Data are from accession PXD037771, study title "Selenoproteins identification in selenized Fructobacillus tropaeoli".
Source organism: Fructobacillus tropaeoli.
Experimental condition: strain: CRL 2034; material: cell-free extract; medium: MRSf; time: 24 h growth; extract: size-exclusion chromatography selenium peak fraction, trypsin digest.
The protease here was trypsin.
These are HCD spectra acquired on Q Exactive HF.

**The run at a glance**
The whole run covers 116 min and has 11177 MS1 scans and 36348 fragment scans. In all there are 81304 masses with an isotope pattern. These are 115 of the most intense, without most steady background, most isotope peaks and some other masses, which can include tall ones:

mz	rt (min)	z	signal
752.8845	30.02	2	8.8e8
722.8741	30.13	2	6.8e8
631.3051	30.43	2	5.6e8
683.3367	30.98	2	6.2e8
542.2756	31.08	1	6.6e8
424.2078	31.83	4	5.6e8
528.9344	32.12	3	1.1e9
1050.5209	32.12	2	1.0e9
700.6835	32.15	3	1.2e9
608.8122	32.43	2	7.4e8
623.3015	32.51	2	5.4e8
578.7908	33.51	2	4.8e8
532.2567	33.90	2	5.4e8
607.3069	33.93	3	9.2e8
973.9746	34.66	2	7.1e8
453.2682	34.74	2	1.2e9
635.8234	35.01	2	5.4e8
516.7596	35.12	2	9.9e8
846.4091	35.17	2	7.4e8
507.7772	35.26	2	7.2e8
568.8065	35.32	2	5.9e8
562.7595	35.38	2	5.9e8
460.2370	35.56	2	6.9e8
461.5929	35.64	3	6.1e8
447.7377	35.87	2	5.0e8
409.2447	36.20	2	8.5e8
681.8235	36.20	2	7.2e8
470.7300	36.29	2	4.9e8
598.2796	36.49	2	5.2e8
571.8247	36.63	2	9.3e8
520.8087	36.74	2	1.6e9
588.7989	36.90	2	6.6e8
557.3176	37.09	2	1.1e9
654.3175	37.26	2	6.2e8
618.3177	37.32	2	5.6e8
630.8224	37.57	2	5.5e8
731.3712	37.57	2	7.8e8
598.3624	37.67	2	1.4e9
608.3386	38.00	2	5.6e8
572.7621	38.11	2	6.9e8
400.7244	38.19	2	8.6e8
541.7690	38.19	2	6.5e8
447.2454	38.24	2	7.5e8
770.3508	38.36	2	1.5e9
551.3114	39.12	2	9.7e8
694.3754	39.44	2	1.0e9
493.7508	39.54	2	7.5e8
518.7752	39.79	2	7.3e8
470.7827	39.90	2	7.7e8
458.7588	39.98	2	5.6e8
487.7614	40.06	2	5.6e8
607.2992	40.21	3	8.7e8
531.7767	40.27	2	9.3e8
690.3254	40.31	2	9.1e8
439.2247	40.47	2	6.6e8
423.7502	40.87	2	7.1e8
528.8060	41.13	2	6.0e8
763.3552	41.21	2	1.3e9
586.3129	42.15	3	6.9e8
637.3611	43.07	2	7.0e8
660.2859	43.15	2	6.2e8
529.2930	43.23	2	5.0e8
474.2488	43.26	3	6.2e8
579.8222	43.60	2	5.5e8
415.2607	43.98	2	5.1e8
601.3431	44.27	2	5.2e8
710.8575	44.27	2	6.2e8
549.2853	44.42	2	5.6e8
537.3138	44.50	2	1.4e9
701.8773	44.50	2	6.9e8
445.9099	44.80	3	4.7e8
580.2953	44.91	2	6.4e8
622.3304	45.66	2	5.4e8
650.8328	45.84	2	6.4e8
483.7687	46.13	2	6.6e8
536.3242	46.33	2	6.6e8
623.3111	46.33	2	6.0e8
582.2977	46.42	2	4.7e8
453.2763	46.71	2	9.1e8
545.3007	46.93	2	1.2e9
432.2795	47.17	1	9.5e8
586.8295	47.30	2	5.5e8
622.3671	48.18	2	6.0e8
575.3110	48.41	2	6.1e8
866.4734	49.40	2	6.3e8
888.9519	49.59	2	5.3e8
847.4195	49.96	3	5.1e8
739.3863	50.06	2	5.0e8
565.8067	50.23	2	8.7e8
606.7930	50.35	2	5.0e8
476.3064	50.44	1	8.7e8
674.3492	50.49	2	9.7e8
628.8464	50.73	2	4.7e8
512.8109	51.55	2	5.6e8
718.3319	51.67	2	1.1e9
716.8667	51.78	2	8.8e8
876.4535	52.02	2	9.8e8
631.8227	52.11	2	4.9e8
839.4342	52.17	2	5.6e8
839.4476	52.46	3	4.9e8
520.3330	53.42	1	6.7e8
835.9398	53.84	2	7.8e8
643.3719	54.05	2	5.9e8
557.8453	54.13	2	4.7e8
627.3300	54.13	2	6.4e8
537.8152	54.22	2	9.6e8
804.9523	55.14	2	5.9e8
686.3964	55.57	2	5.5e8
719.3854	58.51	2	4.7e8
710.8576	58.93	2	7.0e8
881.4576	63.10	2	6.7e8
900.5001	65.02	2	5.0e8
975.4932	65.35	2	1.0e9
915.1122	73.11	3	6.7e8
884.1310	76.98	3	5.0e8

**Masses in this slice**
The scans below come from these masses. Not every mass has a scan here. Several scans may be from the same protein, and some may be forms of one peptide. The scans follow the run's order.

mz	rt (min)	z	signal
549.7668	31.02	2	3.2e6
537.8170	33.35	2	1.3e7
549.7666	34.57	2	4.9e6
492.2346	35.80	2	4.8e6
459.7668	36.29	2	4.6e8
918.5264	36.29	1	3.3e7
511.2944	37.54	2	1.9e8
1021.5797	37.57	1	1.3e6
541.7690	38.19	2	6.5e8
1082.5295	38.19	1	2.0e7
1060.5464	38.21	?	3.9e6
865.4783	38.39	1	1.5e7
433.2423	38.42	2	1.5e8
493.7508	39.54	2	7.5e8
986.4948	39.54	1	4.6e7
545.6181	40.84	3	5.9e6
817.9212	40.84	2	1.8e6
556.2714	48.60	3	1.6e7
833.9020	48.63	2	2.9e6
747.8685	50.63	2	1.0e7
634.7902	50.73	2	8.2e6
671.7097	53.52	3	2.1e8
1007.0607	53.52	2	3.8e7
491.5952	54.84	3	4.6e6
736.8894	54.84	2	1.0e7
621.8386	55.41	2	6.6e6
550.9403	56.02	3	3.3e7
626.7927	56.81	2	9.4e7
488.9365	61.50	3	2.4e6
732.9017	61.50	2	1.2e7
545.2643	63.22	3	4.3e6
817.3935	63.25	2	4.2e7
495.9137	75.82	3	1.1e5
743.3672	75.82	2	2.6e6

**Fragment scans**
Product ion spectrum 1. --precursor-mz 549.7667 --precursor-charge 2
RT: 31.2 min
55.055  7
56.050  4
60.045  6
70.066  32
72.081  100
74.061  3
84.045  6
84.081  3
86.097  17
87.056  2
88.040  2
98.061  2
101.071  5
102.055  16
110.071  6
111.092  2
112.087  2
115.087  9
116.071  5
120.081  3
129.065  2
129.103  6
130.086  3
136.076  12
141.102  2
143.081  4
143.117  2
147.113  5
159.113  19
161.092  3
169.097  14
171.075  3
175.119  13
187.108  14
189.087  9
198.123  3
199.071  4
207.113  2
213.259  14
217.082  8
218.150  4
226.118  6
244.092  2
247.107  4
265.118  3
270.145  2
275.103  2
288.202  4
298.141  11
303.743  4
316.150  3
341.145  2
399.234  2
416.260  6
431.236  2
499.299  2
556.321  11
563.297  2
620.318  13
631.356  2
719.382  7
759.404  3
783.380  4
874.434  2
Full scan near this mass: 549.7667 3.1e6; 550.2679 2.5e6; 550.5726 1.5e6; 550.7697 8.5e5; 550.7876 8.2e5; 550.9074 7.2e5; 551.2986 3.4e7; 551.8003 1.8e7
Candidate: VSEYGM[Oxidation]QLR
ID confidence: 0.99
From: Small ribosomal subunit protein uS4 (rpsD, A0A3F3HEL2)
Fragment assignments: 60.045 is S immonium, 72.081 is V immonium, 84.045 is E-H2O immonium, 86.097 is L/I immonium, 101.071 is Q immonium, 102.055 is E immonium, 112.087 is R-NH3 immonium, 136.076 is Y immonium, 159.113 is a2, 169.097 is b2-H2O, 175.119 is y1, 187.108 is b2, 189.087 is internal-SE-CO, 199.071 is internal-SE-H2O, 217.082 is internal-SE, 288.202 is y2, 298.141 is b3-H2O, 316.150 is b3, 399.234 is y3-NH3, 416.260 is y3, 499.299 is y4-CH4SO, 556.321 is y5-CH4SO, 563.297 is y4, 620.318 is y5, 719.382 is y6-CH4SO, 783.380 is y6

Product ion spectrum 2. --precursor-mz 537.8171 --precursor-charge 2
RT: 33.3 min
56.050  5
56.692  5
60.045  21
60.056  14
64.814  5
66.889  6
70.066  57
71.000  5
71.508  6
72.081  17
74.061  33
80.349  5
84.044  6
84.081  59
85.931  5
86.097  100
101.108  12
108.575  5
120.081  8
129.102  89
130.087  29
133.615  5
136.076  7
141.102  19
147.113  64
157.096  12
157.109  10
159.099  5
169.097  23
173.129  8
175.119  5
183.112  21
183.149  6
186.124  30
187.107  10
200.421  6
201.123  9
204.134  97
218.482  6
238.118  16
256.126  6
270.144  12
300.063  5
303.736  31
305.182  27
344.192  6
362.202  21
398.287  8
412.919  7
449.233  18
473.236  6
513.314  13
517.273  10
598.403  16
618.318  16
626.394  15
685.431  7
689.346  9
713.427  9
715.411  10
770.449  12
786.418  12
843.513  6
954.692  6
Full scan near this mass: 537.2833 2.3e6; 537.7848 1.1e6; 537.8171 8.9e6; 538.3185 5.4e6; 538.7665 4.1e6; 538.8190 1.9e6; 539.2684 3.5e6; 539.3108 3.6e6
Candidate: RLGVSLSGTGK
ID confidence: 0.99
From: Small ribosomal subunit protein uS4 (rpsD, A0A3F3HEL2)
Fragment assignments: 60.045 is S immonium, 72.081 is V immonium, 74.061 is T immonium, 84.081 is K-NH3 immonium, 86.097 is L/I immonium, 101.108 is K immonium, 129.102 is y1-H2O, 130.087 is y1-NH3, 147.113 is y1, 186.124 is y2-H2O, 187.107 is y2-NH3, 204.134 is y2, 305.182 is y3, 344.192 is y4-H2O, 362.202 is y4, 449.233 is y5, 513.314 is b5, 598.403 is a6, 626.394 is b6, 685.431 is a7, 713.427 is b7, 770.449 is b8

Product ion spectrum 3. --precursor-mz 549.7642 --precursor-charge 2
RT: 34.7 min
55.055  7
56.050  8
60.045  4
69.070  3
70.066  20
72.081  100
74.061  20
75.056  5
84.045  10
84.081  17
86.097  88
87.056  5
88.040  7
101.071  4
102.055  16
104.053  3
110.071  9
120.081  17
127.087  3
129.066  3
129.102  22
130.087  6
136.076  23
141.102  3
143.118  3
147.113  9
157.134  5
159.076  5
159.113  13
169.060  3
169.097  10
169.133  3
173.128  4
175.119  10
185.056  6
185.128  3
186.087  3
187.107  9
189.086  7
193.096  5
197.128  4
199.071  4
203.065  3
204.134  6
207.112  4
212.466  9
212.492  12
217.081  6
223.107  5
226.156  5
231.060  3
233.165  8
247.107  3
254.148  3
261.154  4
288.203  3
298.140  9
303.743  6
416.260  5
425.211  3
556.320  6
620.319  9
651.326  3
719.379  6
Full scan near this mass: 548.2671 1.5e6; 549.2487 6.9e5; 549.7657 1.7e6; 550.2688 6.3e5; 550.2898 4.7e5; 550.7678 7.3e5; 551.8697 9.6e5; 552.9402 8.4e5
Same precursor as scan 1, but 4 min later. Recurring here: that scan's b2, y1, y2, y3 and y5.
Candidate: VSEYGM[Oxidation]QLR
ID confidence: 0.99
From: Small ribosomal subunit protein uS4 (rpsD, A0A3F3HEL2)
Fragment assignments: 60.045 is S immonium, 72.081 is V immonium, 84.045 is E-H2O immonium, 86.097 is L/I immonium, 101.071 is Q immonium, 102.055 is E immonium, 104.053 is M immonium, 136.076 is Y immonium, 159.113 is a2, 169.097 is b2-H2O, 175.119 is y1, 187.107 is b2, 189.086 is internal-SE-CO, 199.071 is internal-SE-H2O, 217.081 is internal-SE, 288.203 is y2, 298.140 is b3-H2O, 416.260 is y3, 556.320 is y5-CH4SO, 620.319 is y5, 719.379 is y6-CH4SO

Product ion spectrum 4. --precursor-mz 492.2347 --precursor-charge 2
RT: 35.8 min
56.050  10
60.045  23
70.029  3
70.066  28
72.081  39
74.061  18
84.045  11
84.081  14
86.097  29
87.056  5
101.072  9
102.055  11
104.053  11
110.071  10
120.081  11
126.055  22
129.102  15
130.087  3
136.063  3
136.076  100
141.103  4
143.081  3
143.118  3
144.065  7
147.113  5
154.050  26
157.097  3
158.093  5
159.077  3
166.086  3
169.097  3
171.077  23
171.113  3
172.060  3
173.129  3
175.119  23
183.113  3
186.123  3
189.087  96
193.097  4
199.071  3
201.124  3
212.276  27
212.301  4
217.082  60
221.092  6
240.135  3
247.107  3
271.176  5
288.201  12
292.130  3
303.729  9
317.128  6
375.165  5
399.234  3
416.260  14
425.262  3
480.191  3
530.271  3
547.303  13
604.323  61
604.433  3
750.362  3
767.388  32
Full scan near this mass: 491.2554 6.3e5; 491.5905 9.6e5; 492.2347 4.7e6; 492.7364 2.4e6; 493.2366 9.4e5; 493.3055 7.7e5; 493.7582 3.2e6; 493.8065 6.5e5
Relative to scan 3, the neutral mass is about 115.06 Da lighter. Recurring here: scan 3's y1, y2 and y3.
Candidate: SEYGMQLR
ID confidence: 0.99
From: Small ribosomal subunit protein uS4 (rpsD, A0A3F3HEL2)
Fragment assignments: 60.045 is a1, 84.045 is E-H2O immonium, 86.097 is L/I immonium, 101.072 is Q immonium, 102.055 is E immonium, 104.053 is M immonium, 136.076 is Y immonium, 158.093 is y1-NH3, 175.119 is y1, 189.087 is a2, 193.097 is internal-YG-CO, 199.071 is b2-H2O, 217.082 is b2, 221.092 is internal-YG, 271.176 is y2-NH3, 288.201 is y2, 317.128 is internal-GMQ, 399.234 is y3-NH3, 416.260 is y3, 480.191 is internal-YGMQ, 530.271 is y4-NH3, 547.303 is y4, 604.323 is y5, 750.362 is y6-NH3, 767.388 is y6

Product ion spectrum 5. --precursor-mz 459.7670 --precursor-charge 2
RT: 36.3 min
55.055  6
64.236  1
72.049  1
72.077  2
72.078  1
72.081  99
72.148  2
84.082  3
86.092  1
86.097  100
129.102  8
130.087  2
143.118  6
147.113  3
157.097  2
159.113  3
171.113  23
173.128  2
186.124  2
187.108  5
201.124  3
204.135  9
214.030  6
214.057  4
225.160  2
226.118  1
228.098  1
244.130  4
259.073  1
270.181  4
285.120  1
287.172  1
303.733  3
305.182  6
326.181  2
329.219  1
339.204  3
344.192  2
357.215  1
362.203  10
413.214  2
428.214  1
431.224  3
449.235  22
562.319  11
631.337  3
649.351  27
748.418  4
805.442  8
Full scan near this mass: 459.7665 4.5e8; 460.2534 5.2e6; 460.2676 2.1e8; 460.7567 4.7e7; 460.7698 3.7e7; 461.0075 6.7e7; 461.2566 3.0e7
Compared with scan 2, the neutral mass is about 156.10 Da lighter. The peaks in common include that scan's y1, y2, y3, y4 and y5. Moved by the same mass: that scan's b5 to 357.215 (b4 here).
Candidate: LGVSLSGTGK
ID confidence: 0.99
From: Small ribosomal subunit protein uS4 (rpsD, A0A3F3HEL2)
Fragment assignments: 72.081 is V immonium, 84.082 is K-NH3 immonium, 86.097 is L/I immonium, 129.102 is y1-H2O, 130.087 is y1-NH3, 143.118 is a2, 147.113 is y1, 157.097 is internal-GV, 171.113 is b2, 173.128 is internal-SL-CO, 186.124 is y2-H2O, 187.108 is y2-NH3, 201.124 is internal-SL, 204.135 is y2, 226.118 is internal-GVS-H2O, 244.130 is internal-GVS, 270.181 is b3, 287.172 is y3-H2O, 305.182 is y3, 329.219 is a4, 339.204 is b4-H2O, 344.192 is y4-H2O, 357.215 is b4, 362.203 is y4, 431.224 is y5-H2O, 449.235 is y5, 562.319 is y6, 631.337 is y7-H2O, 649.351 is y7, 748.418 is y8, 805.442 is y9

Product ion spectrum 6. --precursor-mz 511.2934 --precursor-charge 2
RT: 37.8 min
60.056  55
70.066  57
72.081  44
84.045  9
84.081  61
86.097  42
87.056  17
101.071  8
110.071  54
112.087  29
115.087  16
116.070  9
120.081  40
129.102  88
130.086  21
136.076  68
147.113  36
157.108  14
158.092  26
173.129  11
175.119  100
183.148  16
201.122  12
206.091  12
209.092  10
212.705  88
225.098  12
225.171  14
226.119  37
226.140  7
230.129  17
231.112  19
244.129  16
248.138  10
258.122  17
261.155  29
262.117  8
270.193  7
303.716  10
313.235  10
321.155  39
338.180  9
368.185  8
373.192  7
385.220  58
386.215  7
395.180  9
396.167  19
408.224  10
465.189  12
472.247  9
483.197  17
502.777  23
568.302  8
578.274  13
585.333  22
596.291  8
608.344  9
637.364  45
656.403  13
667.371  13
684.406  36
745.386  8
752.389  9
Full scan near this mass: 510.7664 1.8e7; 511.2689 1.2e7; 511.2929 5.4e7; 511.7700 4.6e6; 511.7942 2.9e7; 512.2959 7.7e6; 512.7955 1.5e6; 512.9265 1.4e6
Candidate: RLDSLVYR
ID confidence: 0.99
From: Small ribosomal subunit protein uS4 (rpsD, A0A3F3HEL2)
Fragment assignments: 72.081 is V immonium, 86.097 is L/I immonium, 112.087 is R-NH3 immonium, 136.076 is Y immonium, 157.108 is y1-H2O, 158.092 is y1-NH3, 175.119 is y1, 270.193 is b2, 321.155 is y2-NH3, 338.180 is y2, 368.185 is y6-NH3²⁺, 385.220 is b3, 472.247 is b4, 502.777 is precursor-NH3²⁺, 568.302 is b5-NH3, 585.333 is b5, 637.364 is y5, 656.403 is a6, 667.371 is b6-NH3, 684.406 is b6, 752.389 is y6

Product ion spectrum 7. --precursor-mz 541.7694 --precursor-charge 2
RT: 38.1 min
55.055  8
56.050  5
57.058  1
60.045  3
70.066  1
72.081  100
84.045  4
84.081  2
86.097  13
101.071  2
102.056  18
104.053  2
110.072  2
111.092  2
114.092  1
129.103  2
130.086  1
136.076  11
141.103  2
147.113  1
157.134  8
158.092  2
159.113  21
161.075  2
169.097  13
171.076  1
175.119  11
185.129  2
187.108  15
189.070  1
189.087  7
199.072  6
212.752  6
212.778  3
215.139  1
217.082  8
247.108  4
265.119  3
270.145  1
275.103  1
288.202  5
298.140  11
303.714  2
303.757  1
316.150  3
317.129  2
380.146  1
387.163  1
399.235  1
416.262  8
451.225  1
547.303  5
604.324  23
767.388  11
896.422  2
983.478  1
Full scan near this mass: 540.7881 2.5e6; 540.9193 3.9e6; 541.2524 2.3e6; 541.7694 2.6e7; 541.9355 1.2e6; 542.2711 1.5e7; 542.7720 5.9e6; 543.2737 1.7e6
Compared with scan 3, this peptide measures about 15.99 Da lighter. The peaks in common include that scan's b2, y1, y2 and y3. Moved by the same mass: that scan's y5 to 604.324.
Candidate: VSEYGMQLR
ID confidence: 0.99
From: Small ribosomal subunit protein uS4 (rpsD, A0A3F3HEL2)
Fragment assignments: 60.045 is S immonium, 72.081 is V immonium, 84.045 is E-H2O immonium, 86.097 is L/I immonium, 101.071 is Q immonium, 102.056 is E immonium, 104.053 is M immonium, 136.076 is Y immonium, 158.092 is y1-NH3, 159.113 is a2, 161.075 is internal-GM-CO, 169.097 is b2-H2O, 175.119 is y1, 187.108 is b2, 189.070 is internal-GM, 189.087 is internal-SE-CO, 199.072 is internal-SE-H2O, 217.082 is internal-SE, 288.202 is y2, 298.140 is b3-H2O, 316.150 is b3, 317.129 is internal-GMQ, 380.146 is internal-SEY, 399.235 is y3-NH3, 416.262 is y3, 547.303 is y4, 604.324 is y5, 767.388 is y6, 896.422 is y7

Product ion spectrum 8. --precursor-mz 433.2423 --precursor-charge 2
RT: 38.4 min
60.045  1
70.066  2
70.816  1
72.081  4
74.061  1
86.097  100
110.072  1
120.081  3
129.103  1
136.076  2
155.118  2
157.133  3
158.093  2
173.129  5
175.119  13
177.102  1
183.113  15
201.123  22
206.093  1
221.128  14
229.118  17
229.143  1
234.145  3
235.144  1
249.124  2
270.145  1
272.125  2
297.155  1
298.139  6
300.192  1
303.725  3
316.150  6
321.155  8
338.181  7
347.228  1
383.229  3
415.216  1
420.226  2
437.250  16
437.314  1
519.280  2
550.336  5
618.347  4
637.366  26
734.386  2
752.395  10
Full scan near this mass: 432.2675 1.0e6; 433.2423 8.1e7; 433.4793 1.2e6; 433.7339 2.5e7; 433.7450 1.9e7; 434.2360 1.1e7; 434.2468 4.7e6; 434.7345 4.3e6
Relative to scan 6, the neutral mass is about 156.10 Da lighter. Recurring here: that scan's y1, y2, y5 and y6. Shifted by that mass: scan 6's b3 to 229.118 (b2 here), b4 to 316.150 (b3 here).
Candidate: LDSLVYR
ID confidence: 0.99
From: Small ribosomal subunit protein uS4 (rpsD, A0A3F3HEL2)
Fragment assignments: 60.045 is S immonium, 72.081 is V immonium, 86.097 is L/I immonium, 136.076 is Y immonium, 158.093 is y1-NH3, 175.119 is y1, 201.123 is a2, 229.118 is b2, 298.139 is b3-H2O, 300.192 is internal-SLV, 316.150 is b3, 321.155 is y2-NH3, 338.181 is y2, 415.216 is internal-DSLV, 420.226 is y3-NH3, 437.250 is y3, 550.336 is y4, 637.366 is y5, 734.386 is y6-H2O, 752.395 is y6

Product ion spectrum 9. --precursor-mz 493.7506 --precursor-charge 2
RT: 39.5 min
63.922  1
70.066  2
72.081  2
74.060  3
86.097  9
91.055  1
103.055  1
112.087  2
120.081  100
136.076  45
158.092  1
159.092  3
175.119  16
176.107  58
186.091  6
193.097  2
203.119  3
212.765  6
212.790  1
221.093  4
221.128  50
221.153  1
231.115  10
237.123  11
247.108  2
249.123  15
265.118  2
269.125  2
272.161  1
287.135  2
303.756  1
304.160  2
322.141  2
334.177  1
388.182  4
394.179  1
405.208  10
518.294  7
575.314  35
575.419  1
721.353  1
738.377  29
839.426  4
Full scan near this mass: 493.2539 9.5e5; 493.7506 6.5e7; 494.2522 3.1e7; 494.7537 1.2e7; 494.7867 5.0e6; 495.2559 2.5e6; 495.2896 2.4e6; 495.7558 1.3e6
Candidate: FTYGLTER
ID confidence: 0.99
From: Small ribosomal subunit protein uS4 (rpsD, A0A3F3HEL2)
Fragment assignments: 74.060 is T immonium, 86.097 is L/I immonium, 112.087 is R-NH3 immonium, 120.081 is F immonium, 136.076 is Y immonium, 158.092 is y1-NH3, 175.119 is y1, 193.097 is internal-YG-CO, 221.093 is internal-YG, 221.128 is a2, 231.115 is b2-H2O, 237.123 is internal-TY-CO, 247.108 is internal-TY-H2O, 249.123 is b2, 265.118 is internal-TY, 272.161 is internal-GLT, 287.135 is y2-NH3, 304.160 is y2, 322.141 is internal-TYG, 334.177 is internal-YGL, 388.182 is y3-NH3, 394.179 is b3-H2O, 405.208 is y3, 518.294 is y4, 575.314 is y5, 721.353 is y6-NH3, 738.377 is y6, 839.426 is y7

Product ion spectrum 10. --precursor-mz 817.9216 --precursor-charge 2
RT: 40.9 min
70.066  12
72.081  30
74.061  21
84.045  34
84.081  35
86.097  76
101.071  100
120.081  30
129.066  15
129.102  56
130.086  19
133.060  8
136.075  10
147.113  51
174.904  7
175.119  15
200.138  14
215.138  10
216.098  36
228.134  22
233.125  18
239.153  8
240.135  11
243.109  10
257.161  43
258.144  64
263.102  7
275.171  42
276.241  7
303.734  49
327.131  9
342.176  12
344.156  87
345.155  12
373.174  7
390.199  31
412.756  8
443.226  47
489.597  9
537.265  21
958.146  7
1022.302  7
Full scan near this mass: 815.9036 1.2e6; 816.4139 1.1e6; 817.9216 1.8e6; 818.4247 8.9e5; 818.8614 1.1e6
Candidate: TNQVLKDEGIFDQK
ID confidence: 0.99
From: Panthothenate kinase (CoaA) (FTRO_0070420, A0A3F3HG69)
Fragment assignments: 72.081 is V immonium, 74.061 is a1, 84.045 is E-H2O immonium, 84.081 is K-NH3 immonium, 86.097 is L/I immonium, 101.071 is Q immonium, 120.081 is F immonium, 129.102 is y1-H2O, 130.086 is y1-NH3, 147.113 is y1, 200.138 is internal-QV-CO, 216.098 is b2, 228.134 is internal-QV, 243.109 is internal-NQ, 257.161 is y2-H2O, 258.144 is y2-NH3, 263.102 is internal-FD, 275.171 is y2, 327.131 is b3-NH3, 342.176 is internal-NQV, 344.156 is b3, 373.174 is y3-NH3, 390.199 is y3, 443.226 is b4, 537.265 is y4

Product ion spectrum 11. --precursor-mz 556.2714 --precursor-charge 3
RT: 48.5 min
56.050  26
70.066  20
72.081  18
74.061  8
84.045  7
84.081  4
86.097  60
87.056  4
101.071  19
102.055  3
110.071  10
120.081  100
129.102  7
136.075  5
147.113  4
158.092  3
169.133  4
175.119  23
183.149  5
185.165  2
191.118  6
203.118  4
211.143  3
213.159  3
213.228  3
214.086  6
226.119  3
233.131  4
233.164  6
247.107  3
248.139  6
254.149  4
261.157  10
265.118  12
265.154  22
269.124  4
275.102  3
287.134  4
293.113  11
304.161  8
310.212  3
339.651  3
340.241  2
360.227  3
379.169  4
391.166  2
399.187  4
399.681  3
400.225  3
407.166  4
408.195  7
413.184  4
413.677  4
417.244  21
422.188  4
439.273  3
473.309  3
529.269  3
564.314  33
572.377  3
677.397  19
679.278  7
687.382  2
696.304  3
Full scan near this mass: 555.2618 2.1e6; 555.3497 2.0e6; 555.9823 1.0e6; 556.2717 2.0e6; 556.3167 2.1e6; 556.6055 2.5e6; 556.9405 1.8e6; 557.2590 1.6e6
Candidate: QGTHGTNFM[Oxidation]IFLER
ID confidence: 0.99
From: Small ribosomal subunit protein uS4 (rpsD, A0A3F3HEL2)
Fragment assignments: 74.061 is T immonium, 84.045 is E-H2O immonium, 86.097 is L/I immonium, 87.056 is N immonium, 101.071 is a1, 102.055 is E immonium, 110.071 is H immonium, 120.081 is F immonium, 158.092 is a2, 175.119 is y1, 233.164 is internal-IF-CO, 261.157 is internal-IF, 269.124 is b3-H2O, 287.134 is b3, 304.161 is y2, 339.651 is b7-H2O²⁺, 407.166 is b4-NH3, 408.195 is internal-FM[Oxidation]I, 413.184 is b8-H2O²⁺, 413.677 is b8-NH3²⁺, 417.244 is y3, 422.188 is b8²⁺, 564.314 is y4, 677.397 is y5, 679.278 is b7-NH3, 696.304 is b7

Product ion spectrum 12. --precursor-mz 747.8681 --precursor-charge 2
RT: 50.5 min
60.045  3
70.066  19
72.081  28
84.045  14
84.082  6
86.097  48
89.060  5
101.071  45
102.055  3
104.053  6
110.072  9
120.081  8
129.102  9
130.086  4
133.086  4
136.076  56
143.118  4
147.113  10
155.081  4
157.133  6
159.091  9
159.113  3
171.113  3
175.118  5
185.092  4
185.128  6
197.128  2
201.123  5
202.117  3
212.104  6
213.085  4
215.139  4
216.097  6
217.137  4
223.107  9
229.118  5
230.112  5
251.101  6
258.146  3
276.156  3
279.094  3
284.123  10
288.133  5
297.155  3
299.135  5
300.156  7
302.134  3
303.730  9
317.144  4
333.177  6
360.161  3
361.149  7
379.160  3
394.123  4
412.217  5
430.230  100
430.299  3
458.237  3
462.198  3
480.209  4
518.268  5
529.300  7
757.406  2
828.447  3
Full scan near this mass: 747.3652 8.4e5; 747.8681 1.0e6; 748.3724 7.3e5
Candidate: YSQTWADIVPGEK at M+1
ID confidence: 0.99
From: Panthothenate kinase (CoaA) (FTRO_0070420, A0A3F3HG69)
Fragment assignments: 60.045 is S immonium, 70.066 is P immonium, 72.081 is V immonium, 84.045 is E-H2O immonium, 84.082 is K-NH3 immonium, 86.097 is L/I immonium, 101.071 is Q immonium, 102.055 is E immonium, 129.102 is y1-H2O, 130.086 is y1-NH3, 136.076 is Y immonium, 147.113 is y1, 155.081 is internal-PG, 159.091 is W immonium, 197.128 is internal-VP, 201.123 is internal-DI-CO, 202.117 is internal-QT-CO, 212.104 is internal-QT-H2O, 216.097 is internal-SQ, 223.107 is a2, 229.118 is internal-DI, 230.112 is internal-QT, 251.101 is b2, 258.146 is y2-H2O, 276.156 is y2, 284.123 is internal-PGE, 288.133 is internal-TW, 299.135 is internal-SQT-H2O, 300.156 is internal-ADI, 317.144 is internal-SQT, 333.177 is y3, 361.149 is b3-H2O, 379.160 is b3, 412.217 is y4-H2O, 430.230 is y4, 462.198 is b4-H2O, 480.209 is b4, 529.300 is y5, 757.406 is y7, 828.447 is y8

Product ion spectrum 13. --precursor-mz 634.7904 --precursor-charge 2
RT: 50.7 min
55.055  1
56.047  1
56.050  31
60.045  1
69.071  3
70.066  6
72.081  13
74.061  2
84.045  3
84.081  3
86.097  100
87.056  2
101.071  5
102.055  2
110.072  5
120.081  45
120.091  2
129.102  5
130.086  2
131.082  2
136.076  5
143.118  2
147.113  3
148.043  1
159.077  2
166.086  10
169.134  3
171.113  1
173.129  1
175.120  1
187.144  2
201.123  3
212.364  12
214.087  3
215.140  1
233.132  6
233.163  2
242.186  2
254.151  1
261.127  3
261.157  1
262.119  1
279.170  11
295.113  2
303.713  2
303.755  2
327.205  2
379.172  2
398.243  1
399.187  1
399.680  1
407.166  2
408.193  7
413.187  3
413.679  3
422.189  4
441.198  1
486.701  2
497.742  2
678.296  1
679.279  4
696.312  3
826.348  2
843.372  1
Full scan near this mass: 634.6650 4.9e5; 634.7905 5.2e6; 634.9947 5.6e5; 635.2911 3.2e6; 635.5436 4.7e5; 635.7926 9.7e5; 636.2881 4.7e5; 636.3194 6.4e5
Against scan 11, this peptide measures about 398.23 Da lighter. Recurring here: scan 11's b7 and b8²⁺. Moved by the same mass: that scan's y4 to 166.086 (y1 here), y5 to 279.170 (y2 here).
Candidate: QGTHGTNFM[Oxidation]IF
ID confidence: 0.60
From: Small ribosomal subunit protein uS4 (rpsD, A0A3F3HEL2), if the peptide is right
Fragment assignments: 74.061 is T immonium, 84.045 is Q-NH3 immonium, 86.097 is L/I immonium, 87.056 is N immonium, 101.071 is a1, 110.072 is H immonium, 120.081 is F immonium, 131.082 is internal-GT-CO, 159.077 is internal-GT, 166.086 is y1, 233.132 is internal-M[Oxidation]I-CO, 261.127 is internal-M[Oxidation]I, 261.157 is y2-H2O, 262.119 is internal-NF, 279.170 is y2, 295.113 is internal-FM[Oxidation], 407.166 is b4-NH3, 408.193 is y3-H2O, 413.187 is b8-H2O²⁺, 413.679 is b8-NH3²⁺, 422.189 is b8²⁺, 486.701 is b9-H2O²⁺, 678.296 is b7-H2O, 679.279 is b7-NH3, 696.312 is b7, 826.348 is b8-NH3, 843.372 is b8

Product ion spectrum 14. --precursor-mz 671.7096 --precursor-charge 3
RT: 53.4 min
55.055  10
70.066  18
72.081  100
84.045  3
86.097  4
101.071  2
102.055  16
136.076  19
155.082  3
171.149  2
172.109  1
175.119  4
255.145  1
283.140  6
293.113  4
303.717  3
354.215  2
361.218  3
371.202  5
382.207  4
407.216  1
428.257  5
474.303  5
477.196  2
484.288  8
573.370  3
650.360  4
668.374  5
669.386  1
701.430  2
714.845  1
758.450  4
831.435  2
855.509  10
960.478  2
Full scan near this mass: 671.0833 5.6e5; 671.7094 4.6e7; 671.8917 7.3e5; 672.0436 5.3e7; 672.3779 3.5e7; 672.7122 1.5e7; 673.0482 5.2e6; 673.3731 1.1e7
Candidate: RVDIPSYEVVPGQVISVR
ID confidence: 0.99
From: Small ribosomal subunit protein uS4 (rpsD, A0A3F3HEL2)
Fragment assignments: 70.066 is P immonium, 72.081 is V immonium, 84.045 is E-H2O immonium, 86.097 is L/I immonium, 101.071 is Q immonium, 102.055 is E immonium, 136.076 is Y immonium, 155.082 is internal-PG, 172.109 is y3-H2O²⁺, 175.119 is y1, 283.140 is internal-PGQ, 293.113 is internal-YE, 361.218 is y3, 371.202 is b3, 382.207 is internal-VPGQ, 407.216 is b7-H2O²⁺, 428.257 is y8²⁺, 474.303 is y4, 477.196 is internal-PSYE, 484.288 is b4, 573.370 is y5, 650.360 is b6-H2O, 668.374 is b6, 701.430 is y6, 758.450 is y7, 831.435 is b7, 855.509 is y8, 960.478 is b8

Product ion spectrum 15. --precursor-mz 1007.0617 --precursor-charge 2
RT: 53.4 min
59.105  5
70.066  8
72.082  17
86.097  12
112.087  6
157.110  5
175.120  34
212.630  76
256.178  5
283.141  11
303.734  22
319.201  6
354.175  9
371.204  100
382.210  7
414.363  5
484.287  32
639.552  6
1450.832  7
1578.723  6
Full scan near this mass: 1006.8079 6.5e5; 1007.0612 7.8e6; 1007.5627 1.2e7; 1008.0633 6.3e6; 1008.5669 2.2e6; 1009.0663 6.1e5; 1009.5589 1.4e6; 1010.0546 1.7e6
The same neutral mass as scan 14, at another charge and at about the same time. The peaks in common include that scan's b3, b4 and y1.
Candidate: RVDIPSYEVVPGQVISVR
ID confidence: 0.60
From: Small ribosomal subunit protein uS4 (rpsD, A0A3F3HEL2), if the peptide is right
Fragment assignments: 70.066 is P immonium, 72.082 is V immonium, 86.097 is L/I immonium, 112.087 is R-NH3 immonium, 157.110 is y1-H2O, 175.120 is y1, 256.178 is b2, 283.141 is internal-PGQ, 354.175 is b3-NH3, 371.204 is b3, 382.210 is internal-VPGQ, 484.287 is b4

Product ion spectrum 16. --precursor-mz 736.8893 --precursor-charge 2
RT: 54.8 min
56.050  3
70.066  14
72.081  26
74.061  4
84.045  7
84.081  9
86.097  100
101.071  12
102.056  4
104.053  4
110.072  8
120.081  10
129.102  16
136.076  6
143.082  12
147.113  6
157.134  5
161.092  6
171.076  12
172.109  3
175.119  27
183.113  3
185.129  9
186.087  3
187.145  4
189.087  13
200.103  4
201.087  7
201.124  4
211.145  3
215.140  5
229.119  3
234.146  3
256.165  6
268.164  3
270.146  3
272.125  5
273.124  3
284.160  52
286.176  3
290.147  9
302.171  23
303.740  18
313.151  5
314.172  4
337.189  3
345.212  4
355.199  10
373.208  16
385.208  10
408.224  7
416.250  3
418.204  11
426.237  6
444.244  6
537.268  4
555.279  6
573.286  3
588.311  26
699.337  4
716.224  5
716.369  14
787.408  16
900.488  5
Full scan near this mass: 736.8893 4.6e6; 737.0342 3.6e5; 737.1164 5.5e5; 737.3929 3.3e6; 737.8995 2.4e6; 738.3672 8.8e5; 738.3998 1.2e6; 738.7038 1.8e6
Candidate: STLAAELAQGLQDR
ID confidence: 0.99
From: Panthothenate kinase (CoaA) (FTRO_0070420, A0A3F3HG69)
Fragment assignments: 74.061 is T immonium, 84.045 is E-H2O immonium, 86.097 is L/I immonium, 101.071 is Q immonium, 102.056 is E immonium, 143.082 is internal-AA, 157.134 is internal-LA-CO, 161.092 is a2, 171.076 is b2-H2O, 172.109 is internal-AQ-CO, 175.119 is y1, 185.129 is internal-LA, 186.087 is internal-QG, 187.145 is internal-TL-CO, 189.087 is b2, 200.103 is internal-AQ, 201.087 is internal-AE, 215.140 is internal-TL, 256.165 is internal-LAA, 268.164 is internal-TLA-H2O, 272.125 is internal-AAE, 284.160 is b3-H2O, 286.176 is internal-TLA, 290.147 is y2, 302.171 is b3, 314.172 is internal-AEL, 345.212 is a4, 355.199 is b4-H2O, 373.208 is b4, 385.208 is internal-LAAE, 416.250 is a5, 418.204 is y3, 426.237 is b5-H2O, 444.244 is b5, 555.279 is b6-H2O, 573.286 is b6, 588.311 is y5, 699.337 is y6-NH3, 716.369 is y6, 787.408 is y7, 900.488 is y8

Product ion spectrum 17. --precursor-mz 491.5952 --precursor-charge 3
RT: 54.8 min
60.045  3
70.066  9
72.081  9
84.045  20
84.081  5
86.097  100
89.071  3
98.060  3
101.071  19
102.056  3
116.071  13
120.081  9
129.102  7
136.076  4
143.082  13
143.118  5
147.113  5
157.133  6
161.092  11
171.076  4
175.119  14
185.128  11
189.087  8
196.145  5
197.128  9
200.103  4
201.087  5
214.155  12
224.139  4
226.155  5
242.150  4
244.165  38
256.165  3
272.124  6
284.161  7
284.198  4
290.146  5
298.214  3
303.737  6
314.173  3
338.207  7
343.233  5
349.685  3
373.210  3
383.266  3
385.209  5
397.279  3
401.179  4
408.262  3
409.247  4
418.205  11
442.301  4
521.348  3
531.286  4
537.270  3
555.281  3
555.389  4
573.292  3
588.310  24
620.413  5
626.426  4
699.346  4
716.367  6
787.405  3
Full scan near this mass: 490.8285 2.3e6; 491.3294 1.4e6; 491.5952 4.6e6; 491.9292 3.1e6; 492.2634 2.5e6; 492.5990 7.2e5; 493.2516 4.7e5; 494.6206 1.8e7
Same neutral mass as scan 16, in a different charge state and at about the same time. Shared peaks include that scan's b4, b6, y1, y2, y3, y5, y6 and y7.
Candidate: STLAAELAQGLQDR
ID confidence: 0.99
From: Panthothenate kinase (CoaA) (FTRO_0070420, A0A3F3HG69)
Fragment assignments: 60.045 is a1, 84.045 is E-H2O immonium, 86.097 is L/I immonium, 101.071 is Q immonium, 102.056 is E immonium, 143.082 is internal-AA, 157.133 is internal-LA-CO, 161.092 is a2, 171.076 is b2-H2O, 175.119 is y1, 185.128 is internal-LA, 189.087 is b2, 200.103 is internal-AQ, 201.087 is internal-AE, 256.165 is internal-LAA, 272.124 is internal-AAE, 284.161 is b3-H2O, 290.146 is y2, 314.173 is internal-AEL, 349.685 is y6-H2O²⁺, 373.210 is b4, 385.209 is internal-LAAE, 401.179 is y3-NH3, 418.205 is y3, 531.286 is y4, 555.281 is b6-H2O, 573.292 is b6, 588.310 is y5, 699.346 is y6-NH3, 716.367 is y6, 787.405 is y7
Likely interfering peptide: QLLAIVVPK (2+), giving 147.113 is y1, 242.150 is b2, 244.165 is y2, 343.233 is y3, 442.301 is y4, 555.389 is y5, 626.426 is y6

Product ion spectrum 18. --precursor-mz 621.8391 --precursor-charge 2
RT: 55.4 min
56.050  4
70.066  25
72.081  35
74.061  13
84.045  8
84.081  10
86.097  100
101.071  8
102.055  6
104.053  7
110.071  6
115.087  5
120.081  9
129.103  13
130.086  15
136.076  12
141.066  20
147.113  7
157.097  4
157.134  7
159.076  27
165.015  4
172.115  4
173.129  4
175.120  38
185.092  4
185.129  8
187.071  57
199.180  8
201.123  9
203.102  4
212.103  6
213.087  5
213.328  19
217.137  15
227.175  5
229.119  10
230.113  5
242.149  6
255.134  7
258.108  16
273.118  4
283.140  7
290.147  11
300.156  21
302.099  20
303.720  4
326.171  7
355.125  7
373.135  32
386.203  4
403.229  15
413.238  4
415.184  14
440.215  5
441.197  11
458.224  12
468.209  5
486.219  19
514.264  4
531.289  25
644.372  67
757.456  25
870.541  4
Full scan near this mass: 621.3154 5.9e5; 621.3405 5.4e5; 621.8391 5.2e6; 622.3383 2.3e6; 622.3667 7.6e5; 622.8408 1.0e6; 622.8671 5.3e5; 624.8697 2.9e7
Candidate: ADADLILQLDR
ID confidence: 0.99
From: Panthothenate kinase (CoaA) (FTRO_0070420, A0A3F3HG69)
Fragment assignments: 84.045 is Q-NH3 immonium, 86.097 is L/I immonium, 101.071 is Q immonium, 159.076 is a2, 175.120 is y1, 187.071 is b2, 199.180 is internal-LI-CO, 201.123 is internal-DL-CO, 227.175 is internal-LI, 229.119 is internal-DL, 230.113 is a3, 242.149 is internal-LQ, 258.108 is b3, 273.118 is y2-NH3, 290.147 is y2, 300.156 is internal-ADL, 302.099 is internal-DAD, 355.125 is b4-H2O, 373.135 is b4, 386.203 is y3-NH3, 403.229 is y3, 413.238 is internal-ADLI, 415.184 is internal-DADL, 458.224 is a5, 468.209 is b5-H2O, 486.219 is b5, 514.264 is y4-NH3, 531.289 is y4, 644.372 is y5, 757.456 is y6, 870.541 is y7

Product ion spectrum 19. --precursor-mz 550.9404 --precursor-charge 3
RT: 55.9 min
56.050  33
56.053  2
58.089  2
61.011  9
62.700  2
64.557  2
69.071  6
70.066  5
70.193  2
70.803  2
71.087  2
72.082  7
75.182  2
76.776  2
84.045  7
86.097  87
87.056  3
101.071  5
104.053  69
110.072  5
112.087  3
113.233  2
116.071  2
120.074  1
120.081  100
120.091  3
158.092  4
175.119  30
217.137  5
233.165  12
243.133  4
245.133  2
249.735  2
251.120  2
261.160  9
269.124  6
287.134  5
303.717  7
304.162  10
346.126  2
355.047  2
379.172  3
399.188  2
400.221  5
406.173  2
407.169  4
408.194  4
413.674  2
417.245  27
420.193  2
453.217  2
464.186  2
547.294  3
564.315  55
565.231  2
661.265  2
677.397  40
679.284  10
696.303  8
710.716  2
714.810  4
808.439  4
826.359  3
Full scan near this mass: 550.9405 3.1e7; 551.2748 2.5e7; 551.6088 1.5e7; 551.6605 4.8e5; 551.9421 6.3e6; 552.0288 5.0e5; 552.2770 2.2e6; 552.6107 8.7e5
Relative to scan 11, the neutral mass is about 15.99 Da lighter. The peaks in common include that scan's b3, b7, y1, y2, y3, y4 and y5.
Candidate: QGTHGTNFMIFLER
ID confidence: 0.99
From: Small ribosomal subunit protein uS4 (rpsD, A0A3F3HEL2)
Fragment assignments: 84.045 is E-H2O immonium, 86.097 is L/I immonium, 87.056 is N immonium, 101.071 is a1, 104.053 is M immonium, 110.072 is H immonium, 112.087 is R-NH3 immonium, 120.081 is F immonium, 158.092 is a2, 175.119 is y1, 217.137 is internal-MI-CO, 233.165 is internal-IF-CO, 243.133 is internal-LE, 245.133 is internal-MI, 261.160 is internal-IF, 269.124 is b3-H2O, 287.134 is b3, 304.162 is y2, 400.221 is y3-NH3, 407.169 is b4-NH3, 413.674 is b8-NH3²⁺, 417.245 is y3, 464.186 is b5-NH3, 564.315 is y4, 565.231 is b6-NH3, 677.397 is y5, 679.284 is b7-NH3, 696.303 is b7, 808.439 is y6

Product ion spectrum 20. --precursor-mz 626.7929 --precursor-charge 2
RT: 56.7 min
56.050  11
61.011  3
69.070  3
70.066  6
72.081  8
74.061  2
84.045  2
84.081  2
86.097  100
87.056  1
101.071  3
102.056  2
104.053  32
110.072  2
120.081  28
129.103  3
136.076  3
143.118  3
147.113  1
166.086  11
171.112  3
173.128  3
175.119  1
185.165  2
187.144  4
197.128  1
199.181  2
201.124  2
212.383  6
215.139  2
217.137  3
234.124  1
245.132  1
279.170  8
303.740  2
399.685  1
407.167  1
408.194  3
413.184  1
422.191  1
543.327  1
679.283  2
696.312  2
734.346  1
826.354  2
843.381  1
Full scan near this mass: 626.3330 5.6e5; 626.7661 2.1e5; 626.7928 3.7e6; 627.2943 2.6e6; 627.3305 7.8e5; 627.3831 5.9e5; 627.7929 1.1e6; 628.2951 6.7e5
Against scan 19, this peptide measures about 398.23 Da lighter. The peaks in common include that scan's b7. Shifted by that mass: scan 19's y4 to 166.086 (y1 here), y5 to 279.170 (y2 here).
Candidate: QGTHGTNFMIF
ID confidence: 0.55
From: Small ribosomal subunit protein uS4 (rpsD, A0A3F3HEL2), if the peptide is right
Fragment assignments: 74.061 is T immonium, 84.045 is Q-NH3 immonium, 86.097 is L/I immonium, 87.056 is N immonium, 101.071 is a1, 104.053 is M immonium, 110.072 is H immonium, 120.081 is F immonium, 166.086 is y1, 217.137 is internal-MI-CO, 245.132 is internal-MI, 279.170 is y2, 407.167 is b4-NH3, 413.184 is b8-H2O²⁺, 422.191 is b8²⁺, 679.283 is b7-NH3, 696.312 is b7, 826.354 is b8-NH3, 843.381 is b8

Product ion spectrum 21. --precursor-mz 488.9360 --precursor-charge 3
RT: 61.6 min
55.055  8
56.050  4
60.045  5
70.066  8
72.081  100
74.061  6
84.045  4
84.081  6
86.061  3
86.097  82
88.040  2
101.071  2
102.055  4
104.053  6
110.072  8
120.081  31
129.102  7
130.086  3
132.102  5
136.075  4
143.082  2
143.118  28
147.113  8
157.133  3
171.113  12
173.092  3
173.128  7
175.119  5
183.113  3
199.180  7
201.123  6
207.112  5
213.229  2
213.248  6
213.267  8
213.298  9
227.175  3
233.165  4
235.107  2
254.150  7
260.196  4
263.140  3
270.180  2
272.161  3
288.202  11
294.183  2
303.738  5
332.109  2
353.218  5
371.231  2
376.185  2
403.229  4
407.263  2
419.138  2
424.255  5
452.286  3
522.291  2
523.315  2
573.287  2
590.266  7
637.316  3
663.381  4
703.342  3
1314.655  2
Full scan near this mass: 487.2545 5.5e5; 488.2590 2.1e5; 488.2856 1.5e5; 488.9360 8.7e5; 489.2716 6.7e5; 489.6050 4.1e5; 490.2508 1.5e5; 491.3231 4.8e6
Candidate: GLVATVVSTDDFLK
ID confidence: 0.98
From: Panthothenate kinase (CoaA) (FTRO_0070420, A0A3F3HG69)
Fragment assignments: 60.045 is S immonium, 72.081 is V immonium, 74.061 is y1²⁺, 84.081 is K-NH3 immonium, 86.097 is L/I immonium, 88.040 is D immonium, 120.081 is F immonium, 129.102 is y1-H2O, 130.086 is y1-NH3, 143.118 is a2, 147.113 is y1, 171.113 is b2, 173.092 is internal-AT, 173.128 is internal-TV-CO, 183.113 is internal-TV-H2O, 201.123 is internal-TV, 254.150 is internal-VAT-H2O, 260.196 is y2, 270.180 is b3, 272.161 is internal-VAT, 332.109 is internal-TDD, 371.231 is internal-VATV, 376.185 is internal-DFL, 407.263 is y3, 419.138 is internal-STDD, 424.255 is b5-H2O, 522.291 is y4, 523.315 is b6-H2O, 637.316 is y5

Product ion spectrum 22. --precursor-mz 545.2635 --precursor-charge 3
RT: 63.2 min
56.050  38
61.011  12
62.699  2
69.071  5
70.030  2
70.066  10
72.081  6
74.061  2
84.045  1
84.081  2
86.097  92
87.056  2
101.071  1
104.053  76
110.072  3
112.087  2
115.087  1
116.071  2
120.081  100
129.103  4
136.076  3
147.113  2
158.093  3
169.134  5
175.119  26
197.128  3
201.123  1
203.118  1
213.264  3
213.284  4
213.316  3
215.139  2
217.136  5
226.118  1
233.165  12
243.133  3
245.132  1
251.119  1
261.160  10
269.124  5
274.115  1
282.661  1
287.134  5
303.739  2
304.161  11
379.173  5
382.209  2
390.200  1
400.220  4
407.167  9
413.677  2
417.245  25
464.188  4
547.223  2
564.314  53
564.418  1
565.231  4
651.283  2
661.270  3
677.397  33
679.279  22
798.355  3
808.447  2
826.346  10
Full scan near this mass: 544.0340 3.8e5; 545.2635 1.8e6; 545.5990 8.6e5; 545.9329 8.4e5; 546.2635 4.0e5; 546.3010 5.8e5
Against scan 19, this peptide measures about 17.03 Da lighter. Shared peaks include that scan's y1, y2, y3, y4 and y5. Moved by the same mass: scan 19's b7 to 679.279.
Candidate: [Gln->pyro-Glu]-QGTHGTNFMIFLER
ID confidence: 0.99
From: Small ribosomal subunit protein uS4 (rpsD, A0A3F3HEL2)
Fragment assignments: 74.061 is T immonium, 84.045 is a1, 86.097 is L/I immonium, 87.056 is N immonium, 101.071 is Q immonium, 104.053 is M immonium, 110.072 is H immonium, 112.087 is R-NH3 immonium, 120.081 is F immonium, 158.093 is y1-NH3, 175.119 is y1, 215.139 is internal-LE-CO, 217.136 is internal-MI-CO, 233.165 is internal-IF-CO, 243.133 is internal-LE, 245.132 is internal-MI, 261.160 is internal-IF, 274.115 is b6-H2O²⁺, 282.661 is y4²⁺, 287.134 is y2-NH3, 304.161 is y2, 379.173 is a4, 390.200 is internal-FLE, 400.220 is y3-NH3, 407.167 is b4, 413.677 is b8²⁺, 417.245 is y3, 464.188 is b5, 547.223 is b6-H2O, 564.314 is y4, 565.231 is b6, 651.283 is a7, 661.270 is b7-H2O, 677.397 is y5, 679.279 is b7, 798.355 is a8, 826.346 is b8

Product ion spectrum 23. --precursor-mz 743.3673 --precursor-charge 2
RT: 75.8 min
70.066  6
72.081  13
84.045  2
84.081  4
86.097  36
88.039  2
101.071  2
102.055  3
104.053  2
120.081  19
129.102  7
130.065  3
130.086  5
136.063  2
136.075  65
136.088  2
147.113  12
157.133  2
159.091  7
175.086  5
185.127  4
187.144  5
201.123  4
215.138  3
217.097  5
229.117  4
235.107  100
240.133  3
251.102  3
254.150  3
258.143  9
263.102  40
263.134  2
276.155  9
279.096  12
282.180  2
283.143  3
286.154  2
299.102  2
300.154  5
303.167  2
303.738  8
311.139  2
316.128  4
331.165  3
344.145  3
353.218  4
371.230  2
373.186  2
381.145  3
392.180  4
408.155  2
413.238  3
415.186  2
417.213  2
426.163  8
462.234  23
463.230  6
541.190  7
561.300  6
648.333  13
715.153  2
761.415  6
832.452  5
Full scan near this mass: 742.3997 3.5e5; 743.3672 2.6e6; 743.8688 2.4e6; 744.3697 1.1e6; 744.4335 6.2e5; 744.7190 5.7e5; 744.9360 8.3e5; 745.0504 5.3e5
Candidate: DFYDLALSVWEK
ID confidence: 0.99
From: Panthothenate kinase (CoaA) (FTRO_0070420, A0A3F3HG69)
Fragment assignments: 72.081 is V immonium, 84.045 is E-H2O immonium, 84.081 is K-NH3 immonium, 86.097 is L/I immonium, 88.039 is a1, 102.055 is E immonium, 120.081 is F immonium, 129.102 is y1-H2O, 130.086 is y1-NH3, 136.075 is Y immonium, 147.113 is y1, 157.133 is internal-LA-CO, 159.091 is W immonium, 185.127 is internal-LA, 201.123 is internal-LS, 229.117 is internal-DL, 235.107 is a2, 251.102 is internal-YD-CO, 258.143 is y2-H2O, 263.102 is b2, 276.155 is y2, 279.096 is internal-YD, 283.143 is internal-FY-CO, 286.154 is internal-VW, 300.154 is internal-DLA, 311.139 is internal-FY, 316.128 is internal-WE, 371.230 is internal-ALSV, 373.186 is internal-SVW, 392.180 is internal-YDL, 408.155 is b3-H2O, 413.238 is internal-DLAL, 426.163 is b3, 462.234 is y3, 541.190 is b4, 561.300 is y4, 648.333 is y5, 761.415 is y6, 832.452 is y7

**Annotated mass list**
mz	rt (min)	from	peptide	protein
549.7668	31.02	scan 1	VSEYGM[Oxidation]QLR	rpsD
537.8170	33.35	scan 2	RLGVSLSGTGK	rpsD
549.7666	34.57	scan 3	VSEYGM[Oxidation]QLR	rpsD
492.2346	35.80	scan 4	SEYGMQLR	rpsD
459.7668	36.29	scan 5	LGVSLSGTGK	rpsD
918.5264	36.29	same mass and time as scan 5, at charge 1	LGVSLSGTGK	rpsD
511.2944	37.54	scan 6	RLDSLVYR	rpsD
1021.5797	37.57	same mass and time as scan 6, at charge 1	RLDSLVYR	rpsD
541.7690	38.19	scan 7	VSEYGMQLR	rpsD
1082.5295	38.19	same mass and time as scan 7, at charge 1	VSEYGMQLR	rpsD
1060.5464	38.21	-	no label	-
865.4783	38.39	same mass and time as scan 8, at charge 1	LDSLVYR	rpsD
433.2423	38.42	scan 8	LDSLVYR	rpsD
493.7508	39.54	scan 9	FTYGLTER	rpsD
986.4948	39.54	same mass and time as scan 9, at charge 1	FTYGLTER	rpsD
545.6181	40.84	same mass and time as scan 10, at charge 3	TNQVLKDEGIFDQK	Panthothenate kinase (CoaA) (A0A3F3HG69)
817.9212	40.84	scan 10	TNQVLKDEGIFDQK	Panthothenate kinase (CoaA) (A0A3F3HG69)
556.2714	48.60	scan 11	QGTHGTNFM[Oxidation]IFLER	rpsD
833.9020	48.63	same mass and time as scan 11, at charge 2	QGTHGTNFM[Oxidation]IFLER	rpsD
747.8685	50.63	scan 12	YSQTWADIVPGEK at M+1	Panthothenate kinase (CoaA) (A0A3F3HG69)
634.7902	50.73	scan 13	QGTHGTNFM[Oxidation]IF (uncertain)	rpsD, if the peptide is right
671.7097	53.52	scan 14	RVDIPSYEVVPGQVISVR	rpsD
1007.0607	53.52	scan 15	RVDIPSYEVVPGQVISVR (uncertain)	rpsD, if the peptide is right
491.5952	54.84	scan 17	STLAAELAQGLQDR	Panthothenate kinase (CoaA) (A0A3F3HG69)
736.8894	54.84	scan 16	STLAAELAQGLQDR	Panthothenate kinase (CoaA) (A0A3F3HG69)
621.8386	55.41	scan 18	ADADLILQLDR	Panthothenate kinase (CoaA) (A0A3F3HG69)
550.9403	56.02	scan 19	QGTHGTNFMIFLER	rpsD
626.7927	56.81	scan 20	QGTHGTNFMIF (uncertain)	rpsD, if the peptide is right
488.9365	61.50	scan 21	GLVATVVSTDDFLK	Panthothenate kinase (CoaA) (A0A3F3HG69)
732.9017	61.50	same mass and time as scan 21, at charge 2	GLVATVVSTDDFLK	Panthothenate kinase (CoaA) (A0A3F3HG69)
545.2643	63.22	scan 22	[Gln->pyro-Glu]-QGTHGTNFMIFLER	rpsD
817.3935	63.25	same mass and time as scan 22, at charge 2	[Gln->pyro-Glu]-QGTHGTNFMIFLER	rpsD
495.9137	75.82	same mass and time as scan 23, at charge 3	DFYDLALSVWEK	Panthothenate kinase (CoaA) (A0A3F3HG69)
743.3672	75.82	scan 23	DFYDLALSVWEK	Panthothenate kinase (CoaA) (A0A3F3HG69)

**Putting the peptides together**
- Scans 1, 2, 3, 4, 5, 6, 7, 8, 9, 11, 14, 19 and 22: 9 peptides of Small ribosomal subunit protein uS4 (rpsD, A0A3F3HEL2). These scans cover residues 14-24, 44-52, 59-66, 80-101 and 126-143 of its 203 residues. Scans 13, 15 and 20 may belong here too.
- Scans 10, 12, 16, 17, 18, 21 and 23: 6 peptides of Panthothenate kinase (CoaA) (FTRO_0070420, A0A3F3HG69). These scans cover residues 30-71, 101-113, 183-194 and 209-219 of its 234 residues.